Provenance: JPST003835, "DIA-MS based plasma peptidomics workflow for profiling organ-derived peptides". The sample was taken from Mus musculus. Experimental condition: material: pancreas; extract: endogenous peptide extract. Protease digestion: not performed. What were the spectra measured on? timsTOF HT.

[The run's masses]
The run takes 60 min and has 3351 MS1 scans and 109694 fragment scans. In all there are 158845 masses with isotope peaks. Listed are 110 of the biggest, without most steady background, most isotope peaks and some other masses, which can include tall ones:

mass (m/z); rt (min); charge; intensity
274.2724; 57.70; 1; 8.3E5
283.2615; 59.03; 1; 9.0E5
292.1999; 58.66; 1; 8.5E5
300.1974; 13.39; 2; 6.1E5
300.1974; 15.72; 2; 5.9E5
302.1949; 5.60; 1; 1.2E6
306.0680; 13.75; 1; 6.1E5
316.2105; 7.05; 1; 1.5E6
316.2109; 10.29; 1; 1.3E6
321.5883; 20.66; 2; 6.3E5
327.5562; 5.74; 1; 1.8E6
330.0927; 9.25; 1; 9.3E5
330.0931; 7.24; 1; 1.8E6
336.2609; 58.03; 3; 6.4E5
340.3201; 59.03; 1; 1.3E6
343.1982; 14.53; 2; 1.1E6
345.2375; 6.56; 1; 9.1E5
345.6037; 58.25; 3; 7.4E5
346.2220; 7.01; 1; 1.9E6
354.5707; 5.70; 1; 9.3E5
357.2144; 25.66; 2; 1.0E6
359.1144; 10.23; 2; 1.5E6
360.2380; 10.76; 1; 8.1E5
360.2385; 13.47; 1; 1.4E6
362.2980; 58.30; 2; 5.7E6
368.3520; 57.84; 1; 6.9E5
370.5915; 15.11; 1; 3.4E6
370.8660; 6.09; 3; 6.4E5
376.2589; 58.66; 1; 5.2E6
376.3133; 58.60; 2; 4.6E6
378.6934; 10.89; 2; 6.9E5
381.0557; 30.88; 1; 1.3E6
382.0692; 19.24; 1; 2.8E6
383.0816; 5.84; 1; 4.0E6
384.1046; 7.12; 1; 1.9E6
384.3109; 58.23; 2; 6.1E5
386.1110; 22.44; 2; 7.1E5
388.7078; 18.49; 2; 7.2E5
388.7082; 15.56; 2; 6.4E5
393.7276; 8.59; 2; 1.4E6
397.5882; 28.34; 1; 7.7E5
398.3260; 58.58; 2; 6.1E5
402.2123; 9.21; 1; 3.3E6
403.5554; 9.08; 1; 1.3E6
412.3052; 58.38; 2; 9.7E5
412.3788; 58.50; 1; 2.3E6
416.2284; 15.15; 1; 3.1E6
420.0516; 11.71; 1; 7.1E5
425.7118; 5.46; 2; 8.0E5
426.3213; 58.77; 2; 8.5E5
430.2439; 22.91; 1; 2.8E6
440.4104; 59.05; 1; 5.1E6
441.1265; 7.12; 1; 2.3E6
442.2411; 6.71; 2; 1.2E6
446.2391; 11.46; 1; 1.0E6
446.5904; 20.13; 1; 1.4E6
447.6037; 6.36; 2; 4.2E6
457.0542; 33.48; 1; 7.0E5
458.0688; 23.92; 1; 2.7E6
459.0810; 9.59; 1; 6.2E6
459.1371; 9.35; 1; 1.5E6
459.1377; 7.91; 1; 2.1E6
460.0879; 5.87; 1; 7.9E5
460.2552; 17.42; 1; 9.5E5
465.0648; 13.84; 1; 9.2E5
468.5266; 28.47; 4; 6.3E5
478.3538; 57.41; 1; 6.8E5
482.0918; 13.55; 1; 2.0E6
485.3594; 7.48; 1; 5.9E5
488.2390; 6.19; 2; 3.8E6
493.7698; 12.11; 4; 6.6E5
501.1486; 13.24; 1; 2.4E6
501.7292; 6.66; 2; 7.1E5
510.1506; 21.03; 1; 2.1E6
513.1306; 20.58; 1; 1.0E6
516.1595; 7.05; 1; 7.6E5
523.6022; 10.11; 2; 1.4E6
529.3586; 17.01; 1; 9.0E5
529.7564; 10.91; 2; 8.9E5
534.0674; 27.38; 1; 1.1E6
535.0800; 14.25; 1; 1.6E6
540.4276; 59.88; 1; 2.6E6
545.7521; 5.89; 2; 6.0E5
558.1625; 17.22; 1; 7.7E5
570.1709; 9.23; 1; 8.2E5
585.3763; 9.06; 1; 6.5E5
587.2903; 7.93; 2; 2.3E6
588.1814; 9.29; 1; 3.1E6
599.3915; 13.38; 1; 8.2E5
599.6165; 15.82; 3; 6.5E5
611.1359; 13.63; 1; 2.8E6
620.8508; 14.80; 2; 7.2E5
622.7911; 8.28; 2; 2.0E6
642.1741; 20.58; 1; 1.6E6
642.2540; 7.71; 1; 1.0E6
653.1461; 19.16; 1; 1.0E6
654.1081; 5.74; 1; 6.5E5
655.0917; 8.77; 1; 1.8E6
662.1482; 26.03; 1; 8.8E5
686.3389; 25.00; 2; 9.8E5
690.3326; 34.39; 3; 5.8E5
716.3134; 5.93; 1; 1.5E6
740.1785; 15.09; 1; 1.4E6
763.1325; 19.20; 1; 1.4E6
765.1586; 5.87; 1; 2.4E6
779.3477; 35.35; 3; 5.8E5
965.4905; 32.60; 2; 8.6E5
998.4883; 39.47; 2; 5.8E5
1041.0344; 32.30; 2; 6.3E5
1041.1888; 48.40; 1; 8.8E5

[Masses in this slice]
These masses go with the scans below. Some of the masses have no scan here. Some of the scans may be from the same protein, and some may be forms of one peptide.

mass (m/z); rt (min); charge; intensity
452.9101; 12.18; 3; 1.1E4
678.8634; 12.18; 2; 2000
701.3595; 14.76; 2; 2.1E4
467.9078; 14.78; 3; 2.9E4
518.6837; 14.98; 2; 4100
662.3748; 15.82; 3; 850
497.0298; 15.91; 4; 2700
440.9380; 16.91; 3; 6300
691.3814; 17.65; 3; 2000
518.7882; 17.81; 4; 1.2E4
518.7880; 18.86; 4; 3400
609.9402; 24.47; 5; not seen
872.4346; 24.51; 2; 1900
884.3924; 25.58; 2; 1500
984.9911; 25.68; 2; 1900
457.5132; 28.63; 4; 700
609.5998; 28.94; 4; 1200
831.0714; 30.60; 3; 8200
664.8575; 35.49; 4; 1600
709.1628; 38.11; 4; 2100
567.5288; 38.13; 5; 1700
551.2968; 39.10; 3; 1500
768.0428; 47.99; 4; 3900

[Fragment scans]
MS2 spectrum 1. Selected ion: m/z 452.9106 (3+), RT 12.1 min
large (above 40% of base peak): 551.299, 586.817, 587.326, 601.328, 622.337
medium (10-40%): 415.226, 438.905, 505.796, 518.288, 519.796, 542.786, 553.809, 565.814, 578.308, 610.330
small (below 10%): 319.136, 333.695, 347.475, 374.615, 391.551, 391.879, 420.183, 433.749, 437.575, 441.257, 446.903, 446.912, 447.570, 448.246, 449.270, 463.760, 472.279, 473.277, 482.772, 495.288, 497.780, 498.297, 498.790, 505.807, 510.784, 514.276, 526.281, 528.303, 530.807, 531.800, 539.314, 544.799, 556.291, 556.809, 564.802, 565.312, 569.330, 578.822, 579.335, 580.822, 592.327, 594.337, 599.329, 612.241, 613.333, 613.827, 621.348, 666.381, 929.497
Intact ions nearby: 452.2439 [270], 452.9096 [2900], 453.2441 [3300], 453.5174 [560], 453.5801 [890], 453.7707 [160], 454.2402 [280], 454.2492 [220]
Fragment matches: 319.136 is y2 +YH, 420.183 is y3 +T, 551.299 is y10++, 586.817 is y11++ +A, 622.337 is y12++ +A, 415.226 is y12+++, 433.749 is b9++, 519.796 is b11++ +AT, 601.328 is b12++ +Y, 514.276 is y9-NH3++, 542.786 is y10-NH3++, 578.308 is y11-NH3++, 613.333 is y12-H2O++, 613.827 is y12-NH3++, 510.784 is b11-H2O++, 592.327 is b12-H2O++, 446.903 is p-H2O+++
Sequences that fit:
1. (ac)-AAAGARGLRATYH [99%]

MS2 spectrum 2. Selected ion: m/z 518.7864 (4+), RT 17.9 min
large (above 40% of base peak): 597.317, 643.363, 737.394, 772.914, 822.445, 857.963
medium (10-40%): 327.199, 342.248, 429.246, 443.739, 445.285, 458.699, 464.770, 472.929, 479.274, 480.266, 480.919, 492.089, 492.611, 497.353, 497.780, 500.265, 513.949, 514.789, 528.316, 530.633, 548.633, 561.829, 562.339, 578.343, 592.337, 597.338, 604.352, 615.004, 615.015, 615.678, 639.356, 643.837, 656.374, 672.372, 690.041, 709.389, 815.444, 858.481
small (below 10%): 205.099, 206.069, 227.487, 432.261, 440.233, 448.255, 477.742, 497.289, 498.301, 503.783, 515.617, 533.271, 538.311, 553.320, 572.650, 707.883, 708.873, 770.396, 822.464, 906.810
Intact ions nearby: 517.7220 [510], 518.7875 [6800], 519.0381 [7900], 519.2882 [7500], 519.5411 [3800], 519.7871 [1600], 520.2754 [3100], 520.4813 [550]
Fragment matches: 500.265 is y4, 597.317 is y5 +P, 497.780 is y8++ +QRL, 561.829 is y9++ +K, 643.363 is y10++ +Y, 708.873 is y11++ +M, 472.929 is y11+++, 737.394 is y12++ +G, 772.914 is y13++ +A, 515.617 is y13+++, 822.445 is y14++ +V, 548.633 is y14+++, 857.963 is y15++ +A, 615.015 is y16+++ +K, 429.246 is b5, 528.316 is b6 +V, 656.374 is b8 +AG, 492.611 is b14+++, 553.320 is y9-NH3++, 639.356 is b8-NH3, 770.396 is b9-NH3
Sequences that fit:
1. SAAKAVAGMYKQRLPPRPM [99%]

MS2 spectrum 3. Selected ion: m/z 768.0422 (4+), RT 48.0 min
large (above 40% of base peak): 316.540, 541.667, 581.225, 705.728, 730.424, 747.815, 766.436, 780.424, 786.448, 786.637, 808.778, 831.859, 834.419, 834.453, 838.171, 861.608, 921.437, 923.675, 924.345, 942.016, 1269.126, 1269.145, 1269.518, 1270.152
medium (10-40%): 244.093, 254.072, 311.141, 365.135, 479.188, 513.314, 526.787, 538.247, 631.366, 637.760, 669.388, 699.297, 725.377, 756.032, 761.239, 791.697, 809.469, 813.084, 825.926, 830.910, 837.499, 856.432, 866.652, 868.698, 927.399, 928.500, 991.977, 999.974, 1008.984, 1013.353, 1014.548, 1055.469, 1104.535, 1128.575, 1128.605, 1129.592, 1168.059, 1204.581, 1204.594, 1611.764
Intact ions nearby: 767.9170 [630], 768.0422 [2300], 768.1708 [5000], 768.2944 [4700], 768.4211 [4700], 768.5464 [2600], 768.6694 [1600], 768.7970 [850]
Fragment matches: nothing assigned
Sequences that fit: no confident match

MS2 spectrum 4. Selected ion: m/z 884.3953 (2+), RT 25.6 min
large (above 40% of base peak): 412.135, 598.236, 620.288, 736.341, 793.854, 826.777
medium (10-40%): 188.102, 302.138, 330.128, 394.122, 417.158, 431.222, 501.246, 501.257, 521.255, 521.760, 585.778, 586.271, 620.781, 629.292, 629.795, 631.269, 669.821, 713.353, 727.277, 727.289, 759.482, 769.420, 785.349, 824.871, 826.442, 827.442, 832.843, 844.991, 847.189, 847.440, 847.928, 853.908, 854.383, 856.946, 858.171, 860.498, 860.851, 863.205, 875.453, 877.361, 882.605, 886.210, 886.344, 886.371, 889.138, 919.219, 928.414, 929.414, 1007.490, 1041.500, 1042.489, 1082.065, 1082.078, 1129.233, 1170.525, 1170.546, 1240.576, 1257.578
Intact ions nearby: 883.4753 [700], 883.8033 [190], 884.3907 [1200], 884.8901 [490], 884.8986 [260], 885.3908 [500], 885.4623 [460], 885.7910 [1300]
Fragment matches: 412.135 is y3 +DDY, 598.236 is y5 +SV, 727.277 is y6 +E, 501.246 is b4, 928.414 is b9, 1041.500 is b10 +I, 521.255 is b10++, 1170.546 is b11 +E, 585.778 is b11++, 1257.578 is b12 +S, 629.292 is b12++, 736.341 is b14++ +VD, 793.854 is b15++ +D, 394.122 is y3-H2O, 620.288 is b12-H2O++, 669.821 is b13-H2O++, 330.128 is internal-VDD, 521.760 is b10++ isotope, 629.795 is b12++ isotope, 929.414 is b9 isotope
Sequences that fit:
1. YSLHGPSGEIESVDDY [99%]

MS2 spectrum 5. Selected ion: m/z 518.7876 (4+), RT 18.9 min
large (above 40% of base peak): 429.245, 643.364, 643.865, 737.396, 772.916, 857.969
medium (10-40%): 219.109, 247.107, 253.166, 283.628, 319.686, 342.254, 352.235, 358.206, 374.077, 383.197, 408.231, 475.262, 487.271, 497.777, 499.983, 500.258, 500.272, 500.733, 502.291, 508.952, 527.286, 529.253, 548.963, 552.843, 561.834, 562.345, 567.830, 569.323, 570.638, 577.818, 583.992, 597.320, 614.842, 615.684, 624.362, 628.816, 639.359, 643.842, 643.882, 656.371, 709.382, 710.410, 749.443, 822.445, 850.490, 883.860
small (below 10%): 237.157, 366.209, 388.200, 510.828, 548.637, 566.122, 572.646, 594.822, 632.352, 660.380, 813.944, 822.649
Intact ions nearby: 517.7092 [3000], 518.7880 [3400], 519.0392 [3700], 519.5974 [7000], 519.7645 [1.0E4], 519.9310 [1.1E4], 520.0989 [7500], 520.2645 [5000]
Same precursor as scan 2. Recurring here: scan 2's y8++, y9++, y10++, y12++, y13++, y14++, y14+++ and y15++.
Fragment matches: 247.107 is y2 +PM, 500.258 is y4 +PR, 597.320 is y5 +P, 710.410 is y6 +L, 497.777 is y8++ +QR, 561.834 is y9++ +K, 643.364 is y10++ +Y, 737.396 is y12++ +GM, 772.916 is y13++ +A, 822.445 is y14++ +V, 548.637 is y14+++, 857.969 is y15++ +A, 358.206 is b4, 429.245 is b5 +A, 656.371 is b8 +VAG, 813.944 is y14-NH3++, 319.686 is b8-H2O++, 594.822 is b12-H2O++, 643.865 is y10++ isotope
Sequences that fit:
1. SAAKAVAGMYKQRLPPRPM [99%]

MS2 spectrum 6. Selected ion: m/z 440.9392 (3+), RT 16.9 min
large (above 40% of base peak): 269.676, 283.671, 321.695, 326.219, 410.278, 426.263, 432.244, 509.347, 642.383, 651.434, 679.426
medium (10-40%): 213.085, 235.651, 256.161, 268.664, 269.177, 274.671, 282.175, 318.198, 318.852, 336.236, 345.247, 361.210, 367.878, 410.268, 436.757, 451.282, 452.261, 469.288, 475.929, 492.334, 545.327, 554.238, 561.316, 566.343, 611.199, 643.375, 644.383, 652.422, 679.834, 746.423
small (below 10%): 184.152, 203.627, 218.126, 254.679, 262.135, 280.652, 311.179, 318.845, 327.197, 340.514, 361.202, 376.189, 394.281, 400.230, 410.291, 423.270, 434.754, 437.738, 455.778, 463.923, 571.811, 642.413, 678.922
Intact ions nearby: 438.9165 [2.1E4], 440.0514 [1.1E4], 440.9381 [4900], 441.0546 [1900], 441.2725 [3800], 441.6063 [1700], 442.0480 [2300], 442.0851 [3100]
Fragment matches: 361.210 is y3 +KVD, 432.244 is y4 +A, 545.327 is y5 +L, 642.383 is y6 +P, 321.695 is y6++, 469.288 is b4, 566.343 is b5 +P, 283.671 is b5++, 679.426 is b6 +I, 451.282 is b4-H2O, 452.261 is b4-NH3, 274.671 is b5-H2O++, 651.434 is a6, 410.278 is internal-PLAK, 509.347 is internal-PLAKV
Sequences that fit:
1. KRSPPIPLAKVD [99%]

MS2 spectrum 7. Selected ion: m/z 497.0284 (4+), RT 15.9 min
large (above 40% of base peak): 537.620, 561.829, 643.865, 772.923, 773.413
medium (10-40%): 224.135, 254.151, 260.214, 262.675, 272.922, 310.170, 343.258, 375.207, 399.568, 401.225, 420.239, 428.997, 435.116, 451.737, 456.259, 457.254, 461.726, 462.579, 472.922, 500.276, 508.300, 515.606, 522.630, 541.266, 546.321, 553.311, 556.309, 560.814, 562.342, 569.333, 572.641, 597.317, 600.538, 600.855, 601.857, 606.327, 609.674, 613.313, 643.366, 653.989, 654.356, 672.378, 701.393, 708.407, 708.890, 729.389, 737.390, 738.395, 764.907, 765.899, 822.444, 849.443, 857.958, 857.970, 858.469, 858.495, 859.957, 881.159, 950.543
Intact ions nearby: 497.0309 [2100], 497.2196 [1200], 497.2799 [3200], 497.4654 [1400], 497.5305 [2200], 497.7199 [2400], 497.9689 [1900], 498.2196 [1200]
Against scan 2, this peptide measures about 87.03 Da lighter. Recurring here: that scan's y10++, y11++, y11+++, y12++, y13++, y13+++, y14++ and y15++. Shifted by that mass: that scan's b8 to 569.333 (b7 here).
Fragment matches: 597.317 is y5, 561.829 is y9++, 643.366 is y10++ +Y, 708.890 is y11++ +M, 472.922 is y11+++, 737.390 is y12++ +G, 772.923 is y13++ +A, 515.606 is y13+++, 822.444 is y14++ +V, 857.970 is y15++ +A, 569.333 is b7, 553.311 is y9-NH3++, 849.443 is y15-NH3++, 254.151 is b3-NH3, 858.469 is y15++ isotope
Sequences that fit:
1. AAKAVAGMYKQRLPPRPM [90%]

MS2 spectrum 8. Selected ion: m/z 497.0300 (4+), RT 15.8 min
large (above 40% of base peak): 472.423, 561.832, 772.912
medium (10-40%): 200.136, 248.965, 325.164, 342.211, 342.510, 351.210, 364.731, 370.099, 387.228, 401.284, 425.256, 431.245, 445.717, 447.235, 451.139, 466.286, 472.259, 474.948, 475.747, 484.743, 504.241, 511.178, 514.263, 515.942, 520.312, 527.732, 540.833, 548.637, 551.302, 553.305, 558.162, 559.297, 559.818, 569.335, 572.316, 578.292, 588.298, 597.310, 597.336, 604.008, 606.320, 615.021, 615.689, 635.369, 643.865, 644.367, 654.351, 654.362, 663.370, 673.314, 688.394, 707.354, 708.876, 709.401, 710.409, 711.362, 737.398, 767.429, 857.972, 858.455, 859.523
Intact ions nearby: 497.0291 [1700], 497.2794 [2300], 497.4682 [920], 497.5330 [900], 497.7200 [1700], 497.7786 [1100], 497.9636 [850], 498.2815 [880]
Same precursor as scan 7 and at about the same time. Shared peaks include that scan's b7, y5, y9++, y11++, y12++, y13++ and y15++.
Fragment matches: 597.310 is y5, 710.409 is y6 +L, 561.832 is y9++ +KQR, 708.876 is y11++ +MY, 737.398 is y12++ +G, 772.912 is y13++ +A, 548.637 is y14+++ +V, 857.972 is y15++ +A, 572.316 is y15+++, 615.021 is y16+++ +K, 342.211 is b4, 569.335 is b7 +VAG, 551.302 is b11-H2O++
Sequences that fit:
1. AAKAVAGMYKQRLPPRPM [99%]

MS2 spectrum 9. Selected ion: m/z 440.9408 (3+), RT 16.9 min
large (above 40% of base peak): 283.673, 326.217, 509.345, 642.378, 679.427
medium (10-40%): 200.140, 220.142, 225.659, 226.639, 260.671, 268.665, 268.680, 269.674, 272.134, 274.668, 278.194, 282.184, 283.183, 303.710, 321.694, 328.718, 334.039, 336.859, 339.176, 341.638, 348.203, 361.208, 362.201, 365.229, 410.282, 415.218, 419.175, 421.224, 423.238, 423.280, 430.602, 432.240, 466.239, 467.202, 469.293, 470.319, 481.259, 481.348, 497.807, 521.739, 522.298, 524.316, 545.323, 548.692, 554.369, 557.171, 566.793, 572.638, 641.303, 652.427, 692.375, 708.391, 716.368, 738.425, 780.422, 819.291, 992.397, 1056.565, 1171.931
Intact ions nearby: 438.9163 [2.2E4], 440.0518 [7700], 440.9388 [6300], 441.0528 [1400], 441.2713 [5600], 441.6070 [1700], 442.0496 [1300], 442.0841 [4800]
The same precursor as scan 6 and at about the same time. Recurring here: scan 6's b4, b5++, b6, y3, y4, y5, y6 and y6++.
Fragment matches: 361.208 is y3 +KVD, 432.240 is y4 +A, 545.323 is y5 +L, 642.378 is y6 +P, 321.694 is y6++, 469.293 is b4, 283.673 is b5++ +P, 679.427 is b6 +I, 415.218 is y4-NH3, 738.425 is y7-NH3, 226.639 is b4-NH3++, 274.668 is b5-H2O++, 509.345 is internal-PLAKV
Sequences that fit:
1. KRSPPIPLAKVD [99%]

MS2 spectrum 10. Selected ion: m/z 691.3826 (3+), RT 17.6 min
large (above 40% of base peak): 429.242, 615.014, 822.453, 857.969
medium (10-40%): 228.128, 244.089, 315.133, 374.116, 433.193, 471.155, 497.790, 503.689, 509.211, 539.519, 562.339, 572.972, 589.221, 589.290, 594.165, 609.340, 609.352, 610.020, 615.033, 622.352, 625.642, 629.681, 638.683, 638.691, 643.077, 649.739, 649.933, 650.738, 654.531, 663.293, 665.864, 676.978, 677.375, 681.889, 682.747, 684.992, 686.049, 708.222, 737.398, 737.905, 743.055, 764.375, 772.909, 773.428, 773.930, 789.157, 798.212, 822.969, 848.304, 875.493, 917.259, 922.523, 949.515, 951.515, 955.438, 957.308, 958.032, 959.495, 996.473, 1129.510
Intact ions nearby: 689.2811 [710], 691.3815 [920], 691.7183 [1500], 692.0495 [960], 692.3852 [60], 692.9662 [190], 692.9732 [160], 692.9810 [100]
Same neutral mass as scan 5, at another charge. Shared peaks include scan 5's b5, y12++, y13++, y14++ and y15++.
Fragment matches: 497.790 is y8++, 737.398 is y12++, 772.909 is y13++ +A, 822.453 is y14++ +V, 857.969 is y15++ +A, 615.014 is y16+++ +K, 638.691 is y17+++ +A, 429.242 is b5, 737.905 is y12++ isotope
Sequences that fit:
1. SAAKAVAGMYKQRLPPRPM [90%]

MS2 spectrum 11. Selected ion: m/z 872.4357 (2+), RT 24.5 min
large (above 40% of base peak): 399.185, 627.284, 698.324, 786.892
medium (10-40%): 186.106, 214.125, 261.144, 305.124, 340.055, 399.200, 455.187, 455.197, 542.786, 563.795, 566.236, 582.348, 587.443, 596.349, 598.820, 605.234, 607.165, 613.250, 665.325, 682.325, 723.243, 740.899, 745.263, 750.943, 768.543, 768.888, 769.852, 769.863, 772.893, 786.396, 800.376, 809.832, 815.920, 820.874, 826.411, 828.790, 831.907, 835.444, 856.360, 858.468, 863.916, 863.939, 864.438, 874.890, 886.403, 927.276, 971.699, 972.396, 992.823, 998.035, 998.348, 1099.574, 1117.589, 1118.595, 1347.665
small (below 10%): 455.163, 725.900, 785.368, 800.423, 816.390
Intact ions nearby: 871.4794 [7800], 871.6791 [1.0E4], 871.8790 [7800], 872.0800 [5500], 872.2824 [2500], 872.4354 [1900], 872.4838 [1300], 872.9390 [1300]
Fragment matches: 399.185 is y4, 627.284 is y6 +PM, 698.324 is y7 +A, 886.403 is y9 +TS, 596.349 is b5, 858.468 is b7 +YV, 1117.589 is b10 +TSA, 786.396 is b14++, 1099.574 is b10-H2O, 598.820 is b11-H2O++, 826.411 is b15-NH3++, 863.916 is p-NH3++, 455.197 is internal-PMPE, 786.892 is b14++ isotope
Sequences that fit:
1. LPQEKYVTSAPMPEPG [90%]

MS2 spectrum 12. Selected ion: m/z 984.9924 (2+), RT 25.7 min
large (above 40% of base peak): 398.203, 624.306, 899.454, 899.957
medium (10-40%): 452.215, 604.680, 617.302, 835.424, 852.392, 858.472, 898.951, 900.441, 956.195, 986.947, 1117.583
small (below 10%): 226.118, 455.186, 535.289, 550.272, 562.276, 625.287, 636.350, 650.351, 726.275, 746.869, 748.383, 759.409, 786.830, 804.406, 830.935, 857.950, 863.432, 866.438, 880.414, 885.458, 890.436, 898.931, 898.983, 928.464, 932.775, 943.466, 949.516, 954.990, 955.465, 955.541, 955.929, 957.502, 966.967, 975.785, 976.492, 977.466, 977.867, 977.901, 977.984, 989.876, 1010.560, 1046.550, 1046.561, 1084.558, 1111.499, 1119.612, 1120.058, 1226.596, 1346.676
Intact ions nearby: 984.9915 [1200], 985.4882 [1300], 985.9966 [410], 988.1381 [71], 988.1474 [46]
Compared with scan 11, this peptide measures about 225.11 Da heavier. Shared peaks include scan 11's b7 and b10. Shifted by that mass, divided by the ion's charge: that scan's b14++ to 898.951 (b17++ here), y4 to 624.306 (y7 here), y6 to 852.392 (y9 here), y9 to 1111.499 (y12 here).
Fragment matches: 398.203 is y5, 624.306 is y7 +PE, 852.392 is y9 +PM, 1111.499 is y12 +TSA, 928.464 is y18++, 759.409 is b6, 858.472 is b7 +V, 1046.550 is b9 +TS, 1117.583 is b10 +A, 863.432 is b16++, 898.951 is b17++ +A, 226.118 is y3-H2O, 890.436 is b17-NH3++, 976.492 is p-NH3++, 452.215 is internal-PEPGA, 899.454 is b17++ isotope, 899.957 is b17++ 2nd isotope
Sequences that fit:
1. LPQEKYVTSAPMPEPGAPG [99%]

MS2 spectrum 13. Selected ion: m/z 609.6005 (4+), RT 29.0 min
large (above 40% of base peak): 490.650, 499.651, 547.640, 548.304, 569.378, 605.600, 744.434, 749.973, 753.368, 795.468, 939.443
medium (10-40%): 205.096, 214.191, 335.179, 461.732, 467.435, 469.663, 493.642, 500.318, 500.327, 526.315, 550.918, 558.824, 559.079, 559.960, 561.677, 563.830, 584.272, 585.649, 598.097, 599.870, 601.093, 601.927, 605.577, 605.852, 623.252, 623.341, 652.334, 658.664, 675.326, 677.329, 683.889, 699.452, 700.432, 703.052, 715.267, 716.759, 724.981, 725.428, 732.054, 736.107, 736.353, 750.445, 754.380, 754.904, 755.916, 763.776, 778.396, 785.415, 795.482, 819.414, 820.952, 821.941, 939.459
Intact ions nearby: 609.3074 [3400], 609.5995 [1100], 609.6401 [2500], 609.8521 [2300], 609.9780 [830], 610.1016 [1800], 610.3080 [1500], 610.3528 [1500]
Fragment matches: 205.096 is y1 +W, 753.368 is y6, 939.443 is y7 +W, 820.952 is y13++, 547.640 is y13+++, 569.378 is b5, 795.468 is b7 +PE, 599.870 is b10++ +FKK, 499.651 is b13+++ +KAV, 561.677 is b14+++ +W, 725.428 is b18+++, 744.434 is b19+++ +G, 736.353 is y6-NH3
Sequences that fit:
1. SLRVLPEFKKKAVWTRAYGW [90%]

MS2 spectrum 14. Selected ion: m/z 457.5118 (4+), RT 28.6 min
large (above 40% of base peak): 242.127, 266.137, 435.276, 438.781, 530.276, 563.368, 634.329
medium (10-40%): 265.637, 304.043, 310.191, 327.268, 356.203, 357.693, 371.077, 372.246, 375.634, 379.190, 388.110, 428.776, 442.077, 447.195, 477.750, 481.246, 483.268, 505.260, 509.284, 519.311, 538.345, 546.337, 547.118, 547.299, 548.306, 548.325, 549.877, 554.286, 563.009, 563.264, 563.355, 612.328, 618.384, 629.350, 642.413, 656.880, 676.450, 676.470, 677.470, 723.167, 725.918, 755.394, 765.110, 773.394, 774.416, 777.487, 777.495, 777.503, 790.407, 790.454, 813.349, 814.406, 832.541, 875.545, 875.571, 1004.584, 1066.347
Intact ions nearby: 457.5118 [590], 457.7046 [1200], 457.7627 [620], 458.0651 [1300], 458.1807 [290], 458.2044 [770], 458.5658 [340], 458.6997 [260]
Fragment matches: 435.276 is y3 +IFR, 563.368 is y4 +K, 676.450 is y5 +L, 777.495 is y6 +T, 519.311 is y8++ +YP, 547.299 is b4, 790.407 is b7 +VSG, 546.337 is y4-NH3, 428.776 is y7-H2O++, 530.276 is b4-NH3, 265.637 is b4-NH3++, 629.350 is b5-NH3, 773.394 is b7-NH3
Sequences that fit:
1. KRFDVSGYPTLKIFR [90%]

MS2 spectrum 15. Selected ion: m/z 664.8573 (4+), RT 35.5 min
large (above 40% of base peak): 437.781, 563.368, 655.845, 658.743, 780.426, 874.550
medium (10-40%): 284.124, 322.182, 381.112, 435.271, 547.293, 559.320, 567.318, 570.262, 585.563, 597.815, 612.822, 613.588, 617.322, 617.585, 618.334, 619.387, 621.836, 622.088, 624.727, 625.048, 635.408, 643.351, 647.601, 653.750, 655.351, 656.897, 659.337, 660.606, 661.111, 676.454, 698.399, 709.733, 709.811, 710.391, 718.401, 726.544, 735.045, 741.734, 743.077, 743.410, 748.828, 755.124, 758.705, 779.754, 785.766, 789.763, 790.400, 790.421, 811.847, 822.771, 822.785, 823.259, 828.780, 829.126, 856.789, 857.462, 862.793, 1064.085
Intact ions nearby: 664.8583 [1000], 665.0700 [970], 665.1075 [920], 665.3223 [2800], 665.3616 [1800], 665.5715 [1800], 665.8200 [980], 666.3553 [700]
Compared with scan 14, this peptide measures about 829.38 Da heavier. Shared peaks include that scan's y3, y4 and y5.
Fragment matches: 322.182 is y2 +FR, 435.271 is y3 +I, 563.368 is y4 +K, 676.454 is y5 +L, 874.550 is y7 +PT, 437.781 is y7++, 698.399 is y12++, 743.077 is y19+++, 785.766 is y20+++ +Q, 828.780 is y21+++ +E, 621.836 is y21++++, 284.124 is b3-H2O, 660.606 is p-NH3++++, 622.088 is y21++++ isotope, 743.410 is y19+++ isotope
Sequences that fit:
1. ATEQTDLAKRFDVSGYPTLKIFR [90%]

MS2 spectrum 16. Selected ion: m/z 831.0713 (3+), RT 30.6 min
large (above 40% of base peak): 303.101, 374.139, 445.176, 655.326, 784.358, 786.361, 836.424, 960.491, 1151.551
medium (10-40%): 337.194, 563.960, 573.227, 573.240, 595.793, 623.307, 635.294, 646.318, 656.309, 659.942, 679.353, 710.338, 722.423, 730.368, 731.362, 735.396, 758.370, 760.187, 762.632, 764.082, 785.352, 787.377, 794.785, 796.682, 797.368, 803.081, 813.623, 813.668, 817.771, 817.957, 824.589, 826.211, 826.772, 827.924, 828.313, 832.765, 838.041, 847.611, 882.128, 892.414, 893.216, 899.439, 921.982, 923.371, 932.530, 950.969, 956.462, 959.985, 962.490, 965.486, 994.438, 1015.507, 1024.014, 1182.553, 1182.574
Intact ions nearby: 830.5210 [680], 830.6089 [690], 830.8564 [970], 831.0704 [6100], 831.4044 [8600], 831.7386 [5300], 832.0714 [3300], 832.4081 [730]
Fragment matches: 656.309 is y6, 784.358 is y8 +GA, 655.326 is y13++, 959.985 is y19++, 1024.014 is y20++ +Q, 730.368 is y22+++ +AA, 303.101 is b2 +(ac)-ME, 374.139 is b3 +A, 445.176 is b4 +A, 573.240 is b5 +Q, 786.361 is b7 +GR, 899.439 is b8 +L, 956.462 is b9 +G, 1182.553 is b11 +PE, 646.318 is y13-H2O++, 950.969 is y19-H2O++, 1015.507 is y20-NH3++
Sequences that fit:
1. (ac)-MEAAQGRLGPEPELSVGAEHQAAT [90%]

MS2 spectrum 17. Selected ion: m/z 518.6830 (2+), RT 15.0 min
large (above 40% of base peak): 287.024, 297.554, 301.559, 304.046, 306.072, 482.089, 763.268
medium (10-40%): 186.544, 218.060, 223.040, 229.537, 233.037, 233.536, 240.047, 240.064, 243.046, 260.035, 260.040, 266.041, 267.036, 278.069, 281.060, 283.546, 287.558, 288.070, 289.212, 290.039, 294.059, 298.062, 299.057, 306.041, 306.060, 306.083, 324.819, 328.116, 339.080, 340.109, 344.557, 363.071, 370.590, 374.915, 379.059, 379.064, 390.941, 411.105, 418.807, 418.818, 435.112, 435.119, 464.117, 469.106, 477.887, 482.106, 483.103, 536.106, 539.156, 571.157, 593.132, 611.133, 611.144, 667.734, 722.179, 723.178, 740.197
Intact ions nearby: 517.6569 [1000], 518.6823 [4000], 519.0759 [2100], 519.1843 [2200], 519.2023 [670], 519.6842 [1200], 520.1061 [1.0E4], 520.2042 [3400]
Fragment matches: 218.060 is b3 +GGC, 435.112 is b6 +CGG
Sequences that fit:
1. GGCCGGSGNNPN [60%]

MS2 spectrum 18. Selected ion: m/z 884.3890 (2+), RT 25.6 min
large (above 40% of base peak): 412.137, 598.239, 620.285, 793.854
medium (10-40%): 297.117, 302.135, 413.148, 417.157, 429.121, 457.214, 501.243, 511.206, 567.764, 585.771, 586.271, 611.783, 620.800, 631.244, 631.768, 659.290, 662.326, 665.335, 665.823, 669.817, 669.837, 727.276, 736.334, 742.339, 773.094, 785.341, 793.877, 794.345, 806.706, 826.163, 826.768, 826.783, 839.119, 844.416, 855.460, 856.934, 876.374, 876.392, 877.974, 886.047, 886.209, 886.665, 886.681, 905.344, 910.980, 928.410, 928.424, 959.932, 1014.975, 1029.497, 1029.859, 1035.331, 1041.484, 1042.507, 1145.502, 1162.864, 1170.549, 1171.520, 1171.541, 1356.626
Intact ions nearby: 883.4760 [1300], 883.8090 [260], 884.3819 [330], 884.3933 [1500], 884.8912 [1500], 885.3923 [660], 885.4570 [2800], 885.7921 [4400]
The same precursor as scan 4 and at about the same time. The peaks in common include that scan's b10, b11, b11++, b14++, b15++, y3, y5 and y6.
Fragment matches: 412.137 is y3 +DDY, 511.206 is y4 +V, 598.239 is y5 +S, 727.276 is y6 +E, 501.243 is b4, 742.339 is b7 +GPS, 928.410 is b9 +GE, 1041.484 is b10 +I, 1170.549 is b11 +E, 585.771 is b11++, 1356.626 is b13 +SV, 736.334 is b14++ +D, 793.854 is b15++ +D, 620.285 is b12-H2O++, 669.817 is b13-H2O++, 302.135 is internal-SVD, 417.157 is internal-SVDD
Sequences that fit:
1. YSLHGPSGEIESVDDY [99%]

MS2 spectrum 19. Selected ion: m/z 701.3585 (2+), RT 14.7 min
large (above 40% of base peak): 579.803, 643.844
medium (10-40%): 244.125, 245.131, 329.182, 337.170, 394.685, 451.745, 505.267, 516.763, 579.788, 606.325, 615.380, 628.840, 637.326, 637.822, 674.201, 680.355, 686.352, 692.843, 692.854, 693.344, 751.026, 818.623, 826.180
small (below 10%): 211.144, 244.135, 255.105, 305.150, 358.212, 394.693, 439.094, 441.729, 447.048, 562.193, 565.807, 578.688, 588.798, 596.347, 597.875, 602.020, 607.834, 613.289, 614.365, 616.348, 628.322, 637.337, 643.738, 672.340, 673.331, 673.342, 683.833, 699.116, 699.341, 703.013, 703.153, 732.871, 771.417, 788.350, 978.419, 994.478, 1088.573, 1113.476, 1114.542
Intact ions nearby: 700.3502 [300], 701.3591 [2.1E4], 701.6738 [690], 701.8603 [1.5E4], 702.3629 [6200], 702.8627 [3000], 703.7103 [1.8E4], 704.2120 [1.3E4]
Fragment matches: 505.267 is y4, 606.325 is y5 +T, 693.344 is y6 +S, 245.131 is b2 +ML, 358.212 is b3 +I, 994.478 is b9, 692.843 is p-NH3++
Sequences that fit:
1. MLISYTSTPEFL [90%]

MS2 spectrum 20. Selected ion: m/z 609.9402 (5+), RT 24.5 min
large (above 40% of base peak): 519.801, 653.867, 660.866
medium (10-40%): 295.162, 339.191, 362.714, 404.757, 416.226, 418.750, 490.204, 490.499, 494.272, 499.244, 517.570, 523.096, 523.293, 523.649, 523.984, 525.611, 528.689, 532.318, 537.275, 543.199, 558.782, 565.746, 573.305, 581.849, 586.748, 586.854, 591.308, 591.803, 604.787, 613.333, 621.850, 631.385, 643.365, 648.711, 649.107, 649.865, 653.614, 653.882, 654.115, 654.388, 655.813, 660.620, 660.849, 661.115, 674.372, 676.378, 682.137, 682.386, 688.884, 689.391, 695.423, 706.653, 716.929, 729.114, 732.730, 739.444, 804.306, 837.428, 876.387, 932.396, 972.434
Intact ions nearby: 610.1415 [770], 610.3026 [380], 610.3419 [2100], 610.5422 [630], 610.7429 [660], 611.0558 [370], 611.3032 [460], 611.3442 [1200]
Fragment matches: nothing assigned
Sequences that fit: unknown

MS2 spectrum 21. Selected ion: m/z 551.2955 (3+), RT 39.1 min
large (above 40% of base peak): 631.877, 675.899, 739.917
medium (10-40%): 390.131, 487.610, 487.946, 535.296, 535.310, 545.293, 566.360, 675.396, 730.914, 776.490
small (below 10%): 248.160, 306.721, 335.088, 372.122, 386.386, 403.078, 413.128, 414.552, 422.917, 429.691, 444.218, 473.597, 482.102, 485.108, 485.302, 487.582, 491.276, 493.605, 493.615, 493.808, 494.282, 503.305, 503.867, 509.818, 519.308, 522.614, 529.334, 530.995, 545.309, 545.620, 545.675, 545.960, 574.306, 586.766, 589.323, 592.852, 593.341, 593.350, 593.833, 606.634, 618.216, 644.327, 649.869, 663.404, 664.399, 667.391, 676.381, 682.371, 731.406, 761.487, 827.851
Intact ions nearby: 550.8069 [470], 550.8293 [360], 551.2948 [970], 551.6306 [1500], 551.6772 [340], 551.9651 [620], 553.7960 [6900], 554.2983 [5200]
Fragment matches: 248.160 is y2 +TK, 535.310 is y5 +STV, 663.404 is y6 +K, 776.490 is y7 +L, 509.818 is y9++ +NK, 566.360 is y10++ +L, 631.877 is y11++ +M, 675.396 is y12++ +S, 739.917 is y13++ +E, 493.615 is y13+++, 390.131 is b3 +(ac)-MES, 730.914 is y13-H2O++, 731.406 is y13-NH3++, 372.122 is b3-H2O, 644.327 is b11-H2O++, 545.293 is p-H2O+++, 545.620 is p-NH3+++, 545.960 is p-NH3+++ isotope
Sequences that fit:
1. (ac)-MESMLNKLKSTVTK [99%]

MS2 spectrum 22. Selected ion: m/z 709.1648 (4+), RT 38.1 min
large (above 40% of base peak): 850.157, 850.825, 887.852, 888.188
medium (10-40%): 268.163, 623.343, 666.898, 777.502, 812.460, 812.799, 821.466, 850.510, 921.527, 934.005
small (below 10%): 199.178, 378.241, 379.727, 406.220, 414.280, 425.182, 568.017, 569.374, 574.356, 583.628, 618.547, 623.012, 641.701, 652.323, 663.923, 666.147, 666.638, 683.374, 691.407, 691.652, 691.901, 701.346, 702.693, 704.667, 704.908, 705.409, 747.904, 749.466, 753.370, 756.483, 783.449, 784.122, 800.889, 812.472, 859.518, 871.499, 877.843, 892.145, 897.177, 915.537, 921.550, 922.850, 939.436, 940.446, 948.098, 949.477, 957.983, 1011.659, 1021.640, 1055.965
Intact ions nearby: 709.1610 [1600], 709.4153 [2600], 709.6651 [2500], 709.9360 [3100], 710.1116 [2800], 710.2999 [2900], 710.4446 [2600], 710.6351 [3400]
Fragment matches: 425.182 is y3 +YGW, 652.323 is y5 +RA, 753.370 is y6 +T, 939.436 is y7 +W, 683.374 is y11++, 934.005 is y15++, 623.012 is y15+++, 783.449 is y19+++, 812.460 is y20+++ +S, 850.157 is y21+++ +L, 887.852 is y22+++ +L, 921.527 is y23+++ +T, 691.407 is y23++++, 378.241 is b7++, 948.098 is b17++, 268.163 is b3-H2O, 704.667 is p-H2O++++, 704.908 is p-NH3++++, 623.343 is y15+++ isotope, 691.652 is y23++++ isotope, 691.901 is y23++++ 2nd isotope, 812.799 is y20+++ isotope, 888.188 is y22+++ isotope, 940.446 is y7 isotope
Sequences that fit:
1. ATLLSLRVLPEFKKKAVWTRAYGW [99%]

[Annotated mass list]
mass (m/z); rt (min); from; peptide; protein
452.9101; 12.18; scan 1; (ac)-AAAGARGLRATYH; Mpc2
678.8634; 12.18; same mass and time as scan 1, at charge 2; (ac)-AAAGARGLRATYH; Mpc2
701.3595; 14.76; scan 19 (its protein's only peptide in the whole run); MLISYTSTPEFL; Inpp5k (rests on one peptide)
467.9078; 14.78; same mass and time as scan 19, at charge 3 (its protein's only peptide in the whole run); MLISYTSTPEFL; Inpp5k (rests on one peptide)
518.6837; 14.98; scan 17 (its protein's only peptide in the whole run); GGCCGGSGNNPN (uncertain); Xdh, if the peptide is right (rests on one peptide)
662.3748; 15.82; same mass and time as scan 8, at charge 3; AAKAVAGMYKQRLPPRPM; Prrc1
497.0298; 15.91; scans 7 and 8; AAKAVAGMYKQRLPPRPM; Prrc1
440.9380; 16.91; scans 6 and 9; KRSPPIPLAKVD; Pdia4
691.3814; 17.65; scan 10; SAAKAVAGMYKQRLPPRPM; Prrc1
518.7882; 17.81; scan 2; SAAKAVAGMYKQRLPPRPM; Prrc1
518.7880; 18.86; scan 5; SAAKAVAGMYKQRLPPRPM; Prrc1
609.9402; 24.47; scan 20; unknown; -
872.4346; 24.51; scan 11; LPQEKYVTSAPMPEPG; Ighm
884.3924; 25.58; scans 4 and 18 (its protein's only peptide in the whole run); YSLHGPSGEIESVDDY; Gigyf1 (rests on one peptide)
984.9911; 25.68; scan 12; LPQEKYVTSAPMPEPGAPG; Ighm
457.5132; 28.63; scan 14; KRFDVSGYPTLKIFR; Pdia4
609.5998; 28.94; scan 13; SLRVLPEFKKKAVWTRAYGW; Focad
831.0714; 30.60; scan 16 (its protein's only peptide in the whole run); (ac)-MEAAQGRLGPEPELSVGAEHQAAT; Borcs6 (rests on one peptide)
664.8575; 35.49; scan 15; ATEQTDLAKRFDVSGYPTLKIFR; Pdia4
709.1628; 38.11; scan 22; ATLLSLRVLPEFKKKAVWTRAYGW; Focad
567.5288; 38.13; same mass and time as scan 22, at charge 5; ATLLSLRVLPEFKKKAVWTRAYGW; Focad
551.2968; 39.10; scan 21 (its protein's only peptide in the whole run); (ac)-MESMLNKLKSTVTK; Scyl2 (rests on one peptide)
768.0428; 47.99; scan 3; unknown; -

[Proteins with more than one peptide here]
- Scans 2, 5, 7, 8 and 10: 2 peptides of Protein PRRC1 (Prrc1, Q3UPH1). These scans cover residues 425-443 of its 443 residues.
- Scans 6, 9, 14 and 15: 3 peptides of Protein disulfide-isomerase A4 (Pdia4, P08003). These scans cover residues 218-252 of its 638 residues.
- Scans 11 and 12: 2 peptides of Immunoglobulin heavy constant mu (Ighm, P01872). These scans cover residues 373-391 of its 454 residues.
- Scans 13 and 22: 2 peptides of Focadhesin (Focad, A2AKG8). These scans cover residues 1775-1798 of its 1798 residues.